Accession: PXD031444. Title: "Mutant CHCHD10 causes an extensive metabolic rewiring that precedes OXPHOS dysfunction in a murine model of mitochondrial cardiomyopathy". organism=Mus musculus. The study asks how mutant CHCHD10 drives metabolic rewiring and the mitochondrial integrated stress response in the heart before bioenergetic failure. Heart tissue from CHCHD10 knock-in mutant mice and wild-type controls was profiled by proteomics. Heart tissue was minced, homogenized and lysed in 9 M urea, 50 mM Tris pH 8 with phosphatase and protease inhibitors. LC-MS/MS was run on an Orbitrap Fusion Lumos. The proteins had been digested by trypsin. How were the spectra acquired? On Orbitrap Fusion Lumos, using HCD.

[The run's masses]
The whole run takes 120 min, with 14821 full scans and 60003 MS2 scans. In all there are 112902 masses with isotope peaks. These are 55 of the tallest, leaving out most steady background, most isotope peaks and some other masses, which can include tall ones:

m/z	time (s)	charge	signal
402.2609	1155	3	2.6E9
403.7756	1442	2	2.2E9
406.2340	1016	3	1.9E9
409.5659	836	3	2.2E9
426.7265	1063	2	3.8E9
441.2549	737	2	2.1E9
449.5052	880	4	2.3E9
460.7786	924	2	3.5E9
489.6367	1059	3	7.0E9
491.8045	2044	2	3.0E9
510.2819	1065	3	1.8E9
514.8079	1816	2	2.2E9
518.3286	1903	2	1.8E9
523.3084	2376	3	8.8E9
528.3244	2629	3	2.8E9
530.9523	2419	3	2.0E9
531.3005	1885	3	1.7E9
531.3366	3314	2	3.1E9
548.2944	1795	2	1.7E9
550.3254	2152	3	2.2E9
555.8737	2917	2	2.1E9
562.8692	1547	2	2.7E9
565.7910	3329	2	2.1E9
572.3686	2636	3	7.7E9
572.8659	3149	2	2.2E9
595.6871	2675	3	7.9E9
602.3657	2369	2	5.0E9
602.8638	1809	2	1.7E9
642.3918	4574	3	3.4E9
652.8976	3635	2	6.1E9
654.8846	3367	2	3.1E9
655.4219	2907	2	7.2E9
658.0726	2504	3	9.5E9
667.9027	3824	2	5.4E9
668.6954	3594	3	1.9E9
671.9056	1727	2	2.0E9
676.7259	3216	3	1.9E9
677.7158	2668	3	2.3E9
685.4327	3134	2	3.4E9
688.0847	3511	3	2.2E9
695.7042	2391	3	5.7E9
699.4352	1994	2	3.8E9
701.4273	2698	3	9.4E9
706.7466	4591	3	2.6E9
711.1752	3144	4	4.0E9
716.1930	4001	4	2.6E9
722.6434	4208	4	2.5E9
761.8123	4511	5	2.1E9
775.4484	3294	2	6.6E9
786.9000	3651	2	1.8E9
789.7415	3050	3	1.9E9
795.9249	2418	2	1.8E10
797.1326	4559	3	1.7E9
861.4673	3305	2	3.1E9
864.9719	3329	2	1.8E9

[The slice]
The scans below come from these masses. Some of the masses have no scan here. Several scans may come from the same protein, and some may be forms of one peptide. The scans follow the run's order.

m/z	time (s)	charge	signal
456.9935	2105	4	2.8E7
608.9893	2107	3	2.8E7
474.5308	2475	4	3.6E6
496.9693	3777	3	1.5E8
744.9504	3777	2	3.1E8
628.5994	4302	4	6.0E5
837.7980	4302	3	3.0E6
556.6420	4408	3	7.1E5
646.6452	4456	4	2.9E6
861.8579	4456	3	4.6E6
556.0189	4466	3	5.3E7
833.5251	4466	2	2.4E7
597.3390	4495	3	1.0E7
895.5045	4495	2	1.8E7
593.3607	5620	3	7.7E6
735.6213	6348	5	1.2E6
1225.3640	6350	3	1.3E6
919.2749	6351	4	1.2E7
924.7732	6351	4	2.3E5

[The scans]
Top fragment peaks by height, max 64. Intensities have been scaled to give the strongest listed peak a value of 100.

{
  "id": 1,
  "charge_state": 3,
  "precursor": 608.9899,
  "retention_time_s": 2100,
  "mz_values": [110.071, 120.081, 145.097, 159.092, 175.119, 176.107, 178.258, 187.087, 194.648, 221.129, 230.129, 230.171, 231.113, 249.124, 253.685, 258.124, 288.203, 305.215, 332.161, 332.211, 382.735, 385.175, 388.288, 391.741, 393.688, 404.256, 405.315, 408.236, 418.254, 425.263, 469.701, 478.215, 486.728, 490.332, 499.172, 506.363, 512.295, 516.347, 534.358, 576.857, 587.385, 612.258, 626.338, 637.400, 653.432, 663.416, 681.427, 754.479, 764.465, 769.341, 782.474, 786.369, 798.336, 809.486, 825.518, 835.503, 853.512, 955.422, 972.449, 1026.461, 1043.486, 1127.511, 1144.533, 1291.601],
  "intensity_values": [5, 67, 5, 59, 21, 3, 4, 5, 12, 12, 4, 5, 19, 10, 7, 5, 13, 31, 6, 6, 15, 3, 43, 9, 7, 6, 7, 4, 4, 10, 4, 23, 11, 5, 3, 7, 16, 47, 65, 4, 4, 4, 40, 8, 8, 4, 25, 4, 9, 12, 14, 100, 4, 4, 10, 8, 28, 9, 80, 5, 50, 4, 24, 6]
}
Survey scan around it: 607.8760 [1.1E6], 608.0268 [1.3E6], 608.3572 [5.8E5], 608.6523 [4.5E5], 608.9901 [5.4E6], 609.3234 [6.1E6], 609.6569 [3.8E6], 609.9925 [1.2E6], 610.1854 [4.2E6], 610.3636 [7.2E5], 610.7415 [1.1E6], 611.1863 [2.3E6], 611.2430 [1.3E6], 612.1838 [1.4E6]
Annotation: {"175.12": "y1", "288.20": "y2", "425.26": "y3", "512.30": "y4", "626.34": "y5", "786.37": "y6", "393.69": "y6^2", "972.45": "y7", "486.73": "y7^2", "1043.49": "y8", "1144.53": "y9", "1291.60": "y10", "534.36": "b2", "681.43": "b3", "782.47": "b4", "391.74": "b4^2", "853.51": "b5", "408.24": "y3-17", "769.34": "y6-17", "385.18": "y6-17^2", "955.42": "y7-17", "478.22": "y7-17^2", "1026.46": "y8-17", "1127.51": "y9-17", "516.35": "b2-18", "663.42": "b3-18", "332.21": "b3-18^2", "764.47": "b4-18", "382.74": "b4-18^2", "835.50": "b5-18", "418.25": "b5-18^2", "405.32": "a1", "506.36": "a2", "653.43": "a3", "754.48": "a4", "825.52": "a5", "221.13": "internal TF-28", "230.13": "internal AW-28", "231.11": "internal TF-18", "249.12": "internal TF", "258.12": "internal AW", "499.17": "internal C(+57.02)NSH", "110.07": "immonium H", "120.08": "immonium F", "159.09": "immonium W", "305.22": "whole tag"}
Peptide matches:
1. K(+304.21)TFTAWC(+57.02)NSHLR [high]
2. (+304.21)-KTFTAWC(+57.02)NSHLR [very low]
The fragments leave the site open.

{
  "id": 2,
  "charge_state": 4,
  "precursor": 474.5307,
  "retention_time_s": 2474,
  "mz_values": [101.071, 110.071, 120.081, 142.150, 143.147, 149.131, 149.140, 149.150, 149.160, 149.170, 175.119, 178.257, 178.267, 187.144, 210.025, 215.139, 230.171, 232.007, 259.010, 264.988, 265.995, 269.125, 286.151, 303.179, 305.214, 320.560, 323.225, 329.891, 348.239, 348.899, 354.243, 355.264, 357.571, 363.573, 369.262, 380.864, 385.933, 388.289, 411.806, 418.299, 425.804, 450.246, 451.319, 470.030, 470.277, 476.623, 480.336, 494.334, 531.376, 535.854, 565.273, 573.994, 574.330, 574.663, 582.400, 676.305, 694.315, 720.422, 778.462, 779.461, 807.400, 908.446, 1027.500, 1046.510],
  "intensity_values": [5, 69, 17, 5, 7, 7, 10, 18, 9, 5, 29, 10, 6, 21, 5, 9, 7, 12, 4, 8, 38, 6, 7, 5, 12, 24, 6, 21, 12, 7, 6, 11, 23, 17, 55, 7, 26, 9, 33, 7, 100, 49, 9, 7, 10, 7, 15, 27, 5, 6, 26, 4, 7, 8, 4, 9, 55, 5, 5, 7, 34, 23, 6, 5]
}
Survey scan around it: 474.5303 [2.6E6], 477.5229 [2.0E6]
Annotation: {"175.12": "y1", "303.18": "y2", "450.25": "y3", "565.27": "y4", "694.32": "y5", "807.40": "y6", "908.45": "y7", "369.26": "b1^2", "425.80": "b2^2", "494.33": "b3^2", "329.89": "b3^3", "363.57": "b4^3", "574.33": "b9^3", "286.15": "y2-17", "676.31": "y5-18", "1027.50": "y8-18", "535.85": "b4-18^2", "470.03": "precursor-18^4", "470.28": "precursor-17^4", "187.14": "internal TL-28", "215.14": "internal TL", "101.07": "immonium Q", "110.07": "immonium H", "120.08": "immonium F", "305.21": "whole tag", "574.66": "b9^3 iso1"}
Peptide matches:
1. (+304.21)-K(+304.21)IHTLEDFQR [very high]

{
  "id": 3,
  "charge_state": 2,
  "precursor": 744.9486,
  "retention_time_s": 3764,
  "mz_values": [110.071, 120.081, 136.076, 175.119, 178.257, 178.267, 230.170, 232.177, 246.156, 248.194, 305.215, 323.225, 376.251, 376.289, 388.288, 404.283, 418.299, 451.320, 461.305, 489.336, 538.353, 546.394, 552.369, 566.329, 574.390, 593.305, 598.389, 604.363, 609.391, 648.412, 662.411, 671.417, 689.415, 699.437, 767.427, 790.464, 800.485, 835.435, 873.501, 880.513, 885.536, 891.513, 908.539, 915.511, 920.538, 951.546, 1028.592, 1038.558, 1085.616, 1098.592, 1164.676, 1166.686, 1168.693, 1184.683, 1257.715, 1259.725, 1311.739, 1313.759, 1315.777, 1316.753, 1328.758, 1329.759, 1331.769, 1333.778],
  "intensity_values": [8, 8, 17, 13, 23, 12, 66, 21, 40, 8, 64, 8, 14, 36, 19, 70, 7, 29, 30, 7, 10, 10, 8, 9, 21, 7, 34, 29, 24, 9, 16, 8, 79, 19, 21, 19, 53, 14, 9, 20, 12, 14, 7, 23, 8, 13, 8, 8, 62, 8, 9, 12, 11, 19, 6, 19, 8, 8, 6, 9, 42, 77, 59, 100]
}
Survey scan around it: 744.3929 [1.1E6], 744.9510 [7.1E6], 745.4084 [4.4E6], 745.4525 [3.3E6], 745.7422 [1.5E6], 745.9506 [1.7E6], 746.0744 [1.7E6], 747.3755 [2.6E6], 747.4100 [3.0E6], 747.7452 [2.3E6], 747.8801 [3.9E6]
Annotation: {"451.32": "y1", "538.35": "y2", "609.39": "y3", "885.54": "y5", "376.25": "b1", "489.34": "b2", "604.36": "b3", "767.43": "b4", "880.51": "b5", "951.55": "b6", "136.08": "immonium Y", "305.22": "whole tag"}
Peptide matches:
1. (+304.21)-ALDYIASK(+304.21) [high]

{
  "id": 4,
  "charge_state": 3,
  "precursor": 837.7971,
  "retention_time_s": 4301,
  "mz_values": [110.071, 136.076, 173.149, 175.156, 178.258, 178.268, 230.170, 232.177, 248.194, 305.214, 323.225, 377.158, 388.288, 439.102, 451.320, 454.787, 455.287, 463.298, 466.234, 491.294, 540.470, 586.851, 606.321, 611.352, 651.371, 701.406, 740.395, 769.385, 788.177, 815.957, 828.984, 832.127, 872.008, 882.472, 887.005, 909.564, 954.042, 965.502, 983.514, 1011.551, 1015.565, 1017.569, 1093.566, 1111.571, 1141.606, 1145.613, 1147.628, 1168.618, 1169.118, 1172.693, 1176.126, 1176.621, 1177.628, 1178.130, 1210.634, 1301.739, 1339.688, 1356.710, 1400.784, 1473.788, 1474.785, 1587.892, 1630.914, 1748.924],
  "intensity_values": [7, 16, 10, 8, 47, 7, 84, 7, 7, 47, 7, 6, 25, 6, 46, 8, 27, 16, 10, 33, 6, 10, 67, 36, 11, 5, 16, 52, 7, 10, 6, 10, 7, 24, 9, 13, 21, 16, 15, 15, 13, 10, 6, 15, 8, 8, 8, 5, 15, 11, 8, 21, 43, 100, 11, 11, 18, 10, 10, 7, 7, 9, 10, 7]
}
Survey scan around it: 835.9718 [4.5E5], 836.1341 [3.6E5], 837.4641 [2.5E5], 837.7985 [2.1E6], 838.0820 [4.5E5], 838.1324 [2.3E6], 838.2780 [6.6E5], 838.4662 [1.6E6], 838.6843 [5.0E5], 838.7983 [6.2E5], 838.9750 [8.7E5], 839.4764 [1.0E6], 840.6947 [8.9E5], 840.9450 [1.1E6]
Annotation: {"451.32": "y1", "611.35": "y2", "740.40": "y3", "1172.69": "y4", "586.85": "y4^2", "1301.74": "y5", "651.37": "y5^2", "872.01": "y9^2", "491.29": "b1", "606.32": "b2", "769.39": "b3", "882.47": "b4", "983.51": "b5", "1111.57": "b6", "1210.63": "b7", "1339.69": "b8", "965.50": "b5-18", "1093.57": "b6-18", "463.30": "a1", "832.13": "precursor-17^3", "136.08": "immonium Y", "305.21": "whole tag"}
Peptide matches:
1. (+304.21)-WDYLTQVEK(+304.21)EC(+57.02)K(+304.21) [very high]

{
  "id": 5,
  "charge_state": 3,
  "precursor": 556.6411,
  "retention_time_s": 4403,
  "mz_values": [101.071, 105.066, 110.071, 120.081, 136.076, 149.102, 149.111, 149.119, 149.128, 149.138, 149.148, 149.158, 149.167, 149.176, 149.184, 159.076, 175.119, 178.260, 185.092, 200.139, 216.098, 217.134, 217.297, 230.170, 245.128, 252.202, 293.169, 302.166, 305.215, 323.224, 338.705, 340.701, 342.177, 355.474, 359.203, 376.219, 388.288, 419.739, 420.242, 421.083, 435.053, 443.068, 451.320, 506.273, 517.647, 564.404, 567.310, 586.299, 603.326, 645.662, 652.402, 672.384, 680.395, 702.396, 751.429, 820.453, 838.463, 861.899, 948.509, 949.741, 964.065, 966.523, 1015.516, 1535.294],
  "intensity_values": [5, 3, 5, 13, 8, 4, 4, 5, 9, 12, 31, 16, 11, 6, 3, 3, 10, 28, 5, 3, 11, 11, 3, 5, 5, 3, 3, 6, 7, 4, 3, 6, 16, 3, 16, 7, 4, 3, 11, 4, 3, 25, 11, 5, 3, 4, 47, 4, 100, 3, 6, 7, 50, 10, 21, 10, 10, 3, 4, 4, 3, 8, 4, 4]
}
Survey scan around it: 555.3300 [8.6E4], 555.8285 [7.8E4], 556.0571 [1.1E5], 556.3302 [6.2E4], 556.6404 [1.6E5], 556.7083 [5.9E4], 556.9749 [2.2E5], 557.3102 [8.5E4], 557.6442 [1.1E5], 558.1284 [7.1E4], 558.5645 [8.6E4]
Annotation: {"175.12": "y1", "359.20": "y3", "506.27": "y4", "603.33": "y5", "302.17": "y5^2", "702.40": "y6", "420.24": "b1", "567.31": "b2", "680.40": "b3", "751.43": "b4", "838.46": "b5", "966.52": "b6", "342.18": "y3-17", "586.30": "y5-17", "820.45": "b5-18", "948.51": "b6-18", "652.40": "a3", "159.08": "internal AS", "185.09": "internal PS", "216.10": "internal SQ", "217.13": "internal PF-28", "245.13": "internal PF", "101.07": "immonium Q", "120.08": "immonium F", "305.22": "whole tag"}
Peptide matches:
1. (+304.21)-N(+0.98)FLASQVPFPSR [very high]

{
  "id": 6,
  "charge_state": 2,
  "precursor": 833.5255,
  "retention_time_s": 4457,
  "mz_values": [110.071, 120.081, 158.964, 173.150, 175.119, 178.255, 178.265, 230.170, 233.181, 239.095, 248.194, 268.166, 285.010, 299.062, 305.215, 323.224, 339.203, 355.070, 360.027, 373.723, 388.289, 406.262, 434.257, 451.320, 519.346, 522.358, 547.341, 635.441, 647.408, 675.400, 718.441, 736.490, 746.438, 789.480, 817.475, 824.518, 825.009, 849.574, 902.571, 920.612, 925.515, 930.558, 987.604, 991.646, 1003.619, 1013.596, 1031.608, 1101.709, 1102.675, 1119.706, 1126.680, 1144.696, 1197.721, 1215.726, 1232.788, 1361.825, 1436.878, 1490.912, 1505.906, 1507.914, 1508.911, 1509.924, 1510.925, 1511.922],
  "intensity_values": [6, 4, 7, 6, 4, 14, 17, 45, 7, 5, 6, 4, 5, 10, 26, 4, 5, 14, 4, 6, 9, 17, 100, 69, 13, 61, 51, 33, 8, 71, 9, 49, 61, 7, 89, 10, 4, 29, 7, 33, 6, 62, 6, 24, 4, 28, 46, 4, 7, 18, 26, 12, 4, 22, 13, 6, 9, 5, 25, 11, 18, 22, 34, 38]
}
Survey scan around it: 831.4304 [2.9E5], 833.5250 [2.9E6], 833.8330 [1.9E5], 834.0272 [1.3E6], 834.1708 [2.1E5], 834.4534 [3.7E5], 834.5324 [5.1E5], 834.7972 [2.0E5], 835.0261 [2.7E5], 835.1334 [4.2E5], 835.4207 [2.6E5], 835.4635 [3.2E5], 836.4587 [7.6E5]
Annotation: {"451.32": "y1", "522.36": "y2", "635.44": "y3", "736.49": "y4", "849.57": "y5", "920.61": "y6", "991.65": "y7", "1119.71": "y8", "1232.79": "y9", "434.26": "b1", "547.34": "b2", "675.40": "b3", "746.44": "b4", "817.48": "b5", "930.56": "b6", "1031.61": "b7", "1144.70": "b8", "1215.73": "b9", "1102.68": "y8-17", "1013.60": "b7-18", "1126.68": "b8-18", "1197.72": "b9-18", "406.26": "a1", "519.35": "a2", "647.41": "a3", "718.44": "a4", "789.48": "a5", "1003.62": "a7", "824.52": "precursor-18^2", "825.01": "precursor-17^2", "305.22": "whole tag"}
Peptide matches:
1. (+304.21)-EIQAALTLAK(+304.21) [very high]

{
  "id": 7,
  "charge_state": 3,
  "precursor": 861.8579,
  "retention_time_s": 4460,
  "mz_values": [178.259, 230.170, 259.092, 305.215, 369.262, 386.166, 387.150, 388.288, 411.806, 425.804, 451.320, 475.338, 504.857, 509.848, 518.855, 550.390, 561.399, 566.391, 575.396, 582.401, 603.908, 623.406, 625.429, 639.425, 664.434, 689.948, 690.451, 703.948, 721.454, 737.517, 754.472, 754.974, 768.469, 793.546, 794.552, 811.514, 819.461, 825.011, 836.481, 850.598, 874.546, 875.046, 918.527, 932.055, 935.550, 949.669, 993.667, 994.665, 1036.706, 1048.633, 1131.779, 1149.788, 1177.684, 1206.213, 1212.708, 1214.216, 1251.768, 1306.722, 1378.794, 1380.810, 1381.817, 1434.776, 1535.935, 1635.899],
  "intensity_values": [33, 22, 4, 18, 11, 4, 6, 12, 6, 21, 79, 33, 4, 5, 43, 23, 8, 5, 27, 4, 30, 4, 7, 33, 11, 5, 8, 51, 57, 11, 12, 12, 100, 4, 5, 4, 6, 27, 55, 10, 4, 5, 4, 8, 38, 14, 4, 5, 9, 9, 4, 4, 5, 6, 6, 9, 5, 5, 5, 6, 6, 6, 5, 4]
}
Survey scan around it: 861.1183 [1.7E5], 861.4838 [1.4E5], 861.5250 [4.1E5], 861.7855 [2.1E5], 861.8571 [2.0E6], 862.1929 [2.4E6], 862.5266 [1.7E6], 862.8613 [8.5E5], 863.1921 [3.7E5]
Annotation: {"451.32": "y1", "550.39": "y2", "664.43": "y3", "721.45": "y4", "836.48": "y5", "935.55": "y6", "1048.63": "y7", "1177.68": "y8", "1306.72": "y9", "1434.78": "y11", "737.52": "b1", "369.26": "b1^2", "850.60": "b2", "425.80": "b2^2", "949.67": "b3", "475.34": "b3^2", "1036.71": "b4", "518.86": "b4^2", "1149.79": "b5", "575.40": "b5^2", "603.91": "b6^2", "639.43": "b7^2", "703.95": "b8^2", "1535.94": "b9", "768.47": "b9^2", "825.01": "b10^2", "874.55": "b11^2", "932.06": "b12^2", "819.46": "y5-17", "918.53": "y6-17", "509.85": "b4-18^2", "1131.78": "b5-18", "566.39": "b5-18^2", "259.09": "internal EE", "386.17": "internal VDGN", "387.15": "internal GAEE", "305.22": "whole tag", "875.05": "b11^2 iso1"}
Peptide matches:
1. (+304.21)-K(+304.21)LVSIGAEEIVDGNVK(+304.21) [very high]

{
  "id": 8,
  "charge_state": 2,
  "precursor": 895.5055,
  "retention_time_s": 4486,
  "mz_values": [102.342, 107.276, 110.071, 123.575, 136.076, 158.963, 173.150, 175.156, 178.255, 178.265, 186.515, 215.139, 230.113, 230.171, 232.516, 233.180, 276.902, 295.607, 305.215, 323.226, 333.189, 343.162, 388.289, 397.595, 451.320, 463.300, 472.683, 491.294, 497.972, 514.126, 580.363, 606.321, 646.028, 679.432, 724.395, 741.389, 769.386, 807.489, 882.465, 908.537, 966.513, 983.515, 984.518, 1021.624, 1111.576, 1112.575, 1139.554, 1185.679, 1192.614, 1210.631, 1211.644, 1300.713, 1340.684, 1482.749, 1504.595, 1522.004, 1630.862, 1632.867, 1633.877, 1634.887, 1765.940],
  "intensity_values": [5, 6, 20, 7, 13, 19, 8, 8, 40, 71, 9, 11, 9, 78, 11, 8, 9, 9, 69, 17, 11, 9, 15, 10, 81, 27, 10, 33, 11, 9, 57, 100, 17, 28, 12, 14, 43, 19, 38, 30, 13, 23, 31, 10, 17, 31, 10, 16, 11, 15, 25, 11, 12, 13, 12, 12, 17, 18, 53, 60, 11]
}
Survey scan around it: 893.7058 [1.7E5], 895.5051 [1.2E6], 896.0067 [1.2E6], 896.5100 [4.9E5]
Relative to scan 4, this peptide measures about 721.37 Da lighter. Recurring here: that scan's b1, b2, b3, b4, b5, b6 and y1. Moved by the same mass: that scan's y5 to 580.36 (y2 here).
Annotation: {"451.32": "y1", "580.36": "y2", "679.43": "y3", "807.49": "y4", "908.54": "y5", "1021.62": "y6", "491.29": "b1", "606.32": "b2", "769.39": "b3", "882.47": "b4", "983.52": "b5", "1111.58": "b6", "463.30": "a1", "741.39": "a3", "136.08": "immonium Y", "305.22": "whole tag"}
Peptide matches:
1. (+304.21)-WDYLTQVEK(+304.21) [very high]

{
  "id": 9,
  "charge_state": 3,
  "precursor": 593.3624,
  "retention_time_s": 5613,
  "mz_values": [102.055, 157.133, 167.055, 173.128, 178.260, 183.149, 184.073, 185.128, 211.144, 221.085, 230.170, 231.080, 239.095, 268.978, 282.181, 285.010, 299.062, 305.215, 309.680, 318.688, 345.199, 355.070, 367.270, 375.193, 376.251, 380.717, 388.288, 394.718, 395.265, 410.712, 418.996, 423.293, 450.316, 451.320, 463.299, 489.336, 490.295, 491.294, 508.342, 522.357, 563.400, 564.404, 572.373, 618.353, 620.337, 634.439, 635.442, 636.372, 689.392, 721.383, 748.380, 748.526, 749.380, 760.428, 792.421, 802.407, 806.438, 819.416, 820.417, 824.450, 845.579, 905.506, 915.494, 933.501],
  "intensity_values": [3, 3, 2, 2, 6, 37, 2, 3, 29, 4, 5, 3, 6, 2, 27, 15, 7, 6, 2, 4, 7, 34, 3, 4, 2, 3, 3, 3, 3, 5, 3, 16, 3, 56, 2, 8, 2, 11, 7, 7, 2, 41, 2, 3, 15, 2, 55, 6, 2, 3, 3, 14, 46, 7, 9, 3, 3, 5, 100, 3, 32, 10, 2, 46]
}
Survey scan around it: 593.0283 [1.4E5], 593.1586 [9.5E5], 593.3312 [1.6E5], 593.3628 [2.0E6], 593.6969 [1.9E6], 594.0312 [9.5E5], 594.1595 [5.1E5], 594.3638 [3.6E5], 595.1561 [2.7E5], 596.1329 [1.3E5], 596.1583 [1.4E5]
Annotation: {"451.32": "y1", "564.40": "y2", "635.44": "y3", "748.53": "y4", "845.58": "y5", "423.29": "y5^2", "491.29": "b1", "620.34": "b2", "749.38": "b3", "820.42": "b4", "933.50": "b5", "802.41": "b4-18", "915.49": "b5-18", "463.30": "a1", "721.38": "a3", "792.42": "a4", "905.51": "a5", "157.13": "internal AI-28", "183.15": "internal IP-28", "185.13": "internal AI", "211.14": "internal IP", "282.18": "internal AIP", "395.27": "internal AIPL", "102.06": "immonium E", "305.22": "whole tag"}
Peptide matches:
1. (+304.21)-WEEAIPLALK(+304.21) [very high]

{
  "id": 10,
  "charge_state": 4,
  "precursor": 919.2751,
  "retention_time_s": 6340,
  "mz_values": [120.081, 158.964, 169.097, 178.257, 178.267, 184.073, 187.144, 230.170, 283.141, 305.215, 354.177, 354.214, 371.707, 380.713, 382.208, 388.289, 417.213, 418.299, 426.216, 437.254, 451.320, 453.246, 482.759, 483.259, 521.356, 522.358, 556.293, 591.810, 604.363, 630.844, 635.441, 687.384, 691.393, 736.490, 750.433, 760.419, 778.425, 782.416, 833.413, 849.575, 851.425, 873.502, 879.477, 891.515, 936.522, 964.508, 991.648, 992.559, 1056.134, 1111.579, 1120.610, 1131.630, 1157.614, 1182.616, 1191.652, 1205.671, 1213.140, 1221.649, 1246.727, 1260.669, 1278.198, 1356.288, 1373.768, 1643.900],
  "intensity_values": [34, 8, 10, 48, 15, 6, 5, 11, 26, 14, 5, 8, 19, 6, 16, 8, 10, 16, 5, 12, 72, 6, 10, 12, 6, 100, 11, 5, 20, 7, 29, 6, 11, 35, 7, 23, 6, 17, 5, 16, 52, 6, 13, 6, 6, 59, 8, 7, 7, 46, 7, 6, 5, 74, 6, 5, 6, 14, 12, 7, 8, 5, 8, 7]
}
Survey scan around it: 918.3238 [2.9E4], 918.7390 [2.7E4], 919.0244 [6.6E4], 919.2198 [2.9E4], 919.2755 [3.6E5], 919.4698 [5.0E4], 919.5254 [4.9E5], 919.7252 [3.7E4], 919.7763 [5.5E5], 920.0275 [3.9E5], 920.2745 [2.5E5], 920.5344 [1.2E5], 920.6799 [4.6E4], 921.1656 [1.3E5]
Relative to scan 6, the neutral mass is about 2008.03 Da heavier. Shared peaks include scan 6's y1, y2, y3, y4, y5 and y7.
Annotation: {"451.32": "y1", "522.36": "y2", "635.44": "y3", "736.49": "y4", "849.58": "y5", "991.65": "y7", "1056.13": "y14^2", "1246.73": "y18^2", "418.30": "b1", "604.36": "b3", "691.39": "b4", "851.43": "b5", "964.51": "b6", "1111.58": "b7", "1182.62": "b8", "1221.65": "b17^2", "1278.20": "b18^2", "833.41": "b5-18", "1213.14": "b17-17^2", "169.10": "internal AP", "283.14": "internal PAN", "354.18": "internal APAN", "382.21": "internal PANV", "483.26": "internal PANVT", "750.43": "internal TSEK(+304.21)", "778.43": "internal SEK(+304.21)E", "120.08": "immonium F", "305.22": "whole tag"}
Peptide matches:
1. (+304.21)-LGESC(+57.02)IFAPANVTSEK(+304.21)EIQAALTLAK(+304.21) [very high]

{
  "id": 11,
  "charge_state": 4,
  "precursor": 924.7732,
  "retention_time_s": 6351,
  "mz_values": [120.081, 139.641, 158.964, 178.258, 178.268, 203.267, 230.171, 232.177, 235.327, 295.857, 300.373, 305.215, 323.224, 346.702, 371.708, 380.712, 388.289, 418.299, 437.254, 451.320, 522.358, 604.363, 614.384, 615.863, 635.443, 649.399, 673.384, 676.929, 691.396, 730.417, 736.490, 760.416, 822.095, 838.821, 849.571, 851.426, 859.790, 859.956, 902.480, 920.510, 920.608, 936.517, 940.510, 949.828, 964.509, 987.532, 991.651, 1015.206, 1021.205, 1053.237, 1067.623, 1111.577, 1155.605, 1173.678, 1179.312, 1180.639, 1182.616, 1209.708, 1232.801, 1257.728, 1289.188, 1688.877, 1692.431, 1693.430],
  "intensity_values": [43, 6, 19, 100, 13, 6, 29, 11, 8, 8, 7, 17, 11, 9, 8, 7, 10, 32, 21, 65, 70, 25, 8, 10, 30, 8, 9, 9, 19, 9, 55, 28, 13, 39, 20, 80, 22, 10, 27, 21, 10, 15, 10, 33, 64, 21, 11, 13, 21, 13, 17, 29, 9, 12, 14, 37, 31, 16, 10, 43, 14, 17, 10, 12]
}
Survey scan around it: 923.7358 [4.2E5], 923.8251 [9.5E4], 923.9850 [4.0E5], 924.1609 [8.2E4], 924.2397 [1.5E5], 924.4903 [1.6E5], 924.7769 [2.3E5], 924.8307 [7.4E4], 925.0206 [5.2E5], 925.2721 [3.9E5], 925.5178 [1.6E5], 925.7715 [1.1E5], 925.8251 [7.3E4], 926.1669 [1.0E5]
Against scan 10, the neutral mass is about 21.99 Da heavier. The peaks in common include that scan's b7, b8, y1, y2, y3, y4, y5 and y7. Shifted by that mass, divided by the ion's charge: that scan's b18^2 to 1289.19, y18^2 to 1257.73.
Annotation: {"451.32": "y1", "522.36": "y2", "635.44": "y3", "736.49": "y4", "849.57": "y5", "920.61": "y6", "991.65": "y7", "1232.80": "y9", "1173.68": "y16^2", "1257.73": "y18^2", "838.82": "y18^3", "418.30": "b1", "604.36": "b3", "691.40": "b4", "851.43": "b5", "964.51": "b6", "1111.58": "b7", "1182.62": "b8", "1289.19": "b18^2", "673.38": "b4-18", "936.52": "a6", "920.51": "precursor-17^4", "120.08": "immonium F", "305.22": "whole tag"}
Peptide matches:
1. (+304.21)-LGESC(+57.02)IFAPANVTSEK(+304.21)EIQAALTLAK(+304.21) plus a sodium ion in place of a proton (+21.982 Da), site not determined [high]

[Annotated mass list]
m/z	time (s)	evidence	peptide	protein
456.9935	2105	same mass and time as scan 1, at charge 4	K(+304.21)TFTAWC(+57.02)NSHLR (site uncertain)	Actn2 (or a close relative)
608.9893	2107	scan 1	K(+304.21)TFTAWC(+57.02)NSHLR (site uncertain)	Actn2 (or a close relative)
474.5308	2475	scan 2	(+304.21)-K(+304.21)IHTLEDFQR	Hsd17b10
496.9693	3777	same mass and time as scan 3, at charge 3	(+304.21)-ALDYIASK(+304.21)	Actn2
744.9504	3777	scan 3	(+304.21)-ALDYIASK(+304.21)	Actn2
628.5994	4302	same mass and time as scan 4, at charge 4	(+304.21)-WDYLTQVEK(+304.21)EC(+57.02)K(+304.21)	Cacybp
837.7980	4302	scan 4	(+304.21)-WDYLTQVEK(+304.21)EC(+57.02)K(+304.21)	Cacybp
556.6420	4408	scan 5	(+304.21)-N(+0.98)FLASQVPFPSR	Hsd17b10
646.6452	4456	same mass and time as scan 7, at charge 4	(+304.21)-K(+304.21)LVSIGAEEIVDGNVK(+304.21)	Actn2 (or a close relative)
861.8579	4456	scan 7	(+304.21)-K(+304.21)LVSIGAEEIVDGNVK(+304.21)	Actn2 (or a close relative)
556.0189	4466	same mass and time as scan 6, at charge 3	(+304.21)-EIQAALTLAK(+304.21)	Hsd17b10
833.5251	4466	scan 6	(+304.21)-EIQAALTLAK(+304.21)	Hsd17b10
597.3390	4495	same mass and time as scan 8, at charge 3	(+304.21)-WDYLTQVEK(+304.21)	Cacybp
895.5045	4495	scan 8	(+304.21)-WDYLTQVEK(+304.21)	Cacybp
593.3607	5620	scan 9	(+304.21)-WEEAIPLALK(+304.21)	Lta4h
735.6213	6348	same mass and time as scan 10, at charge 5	(+304.21)-LGESC(+57.02)IFAPANVTSEK(+304.21)EIQAALTLAK(+304.21)	Hsd17b10
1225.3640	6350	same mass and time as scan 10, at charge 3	(+304.21)-LGESC(+57.02)IFAPANVTSEK(+304.21)EIQAALTLAK(+304.21)	Hsd17b10
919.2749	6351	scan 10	(+304.21)-LGESC(+57.02)IFAPANVTSEK(+304.21)EIQAALTLAK(+304.21)	Hsd17b10
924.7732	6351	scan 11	(+304.21)-LGESC(+57.02)IFAPANVTSEK(+304.21)EIQAALTLAK(+304.21) + a sodium ion in place of a proton (+21.982 Da) (site open)	Hsd17b10

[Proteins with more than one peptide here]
- Scans 1, 3 and 7: 3 peptides of Alpha-actinin-2 (Actn2, Q9JI91). These scans cover residues 42-53, 103-110 and 113-128 of its 894 residues. 2 of the peptides could also come from a close relative.
- Scans 2, 5, 6, 10 and 11: 4 peptides of 3-hydroxyacyl-CoA dehydrogenase type-2 (Hsd17b10, O08756). These scans cover residues 54-79, 107-116 and 215-226 of its 261 residues.
- Scans 4 and 8: 2 peptides of Calcyclin-binding protein (Cacybp, Q9CXW3). These scans cover residues 164-175 of its 229 residues.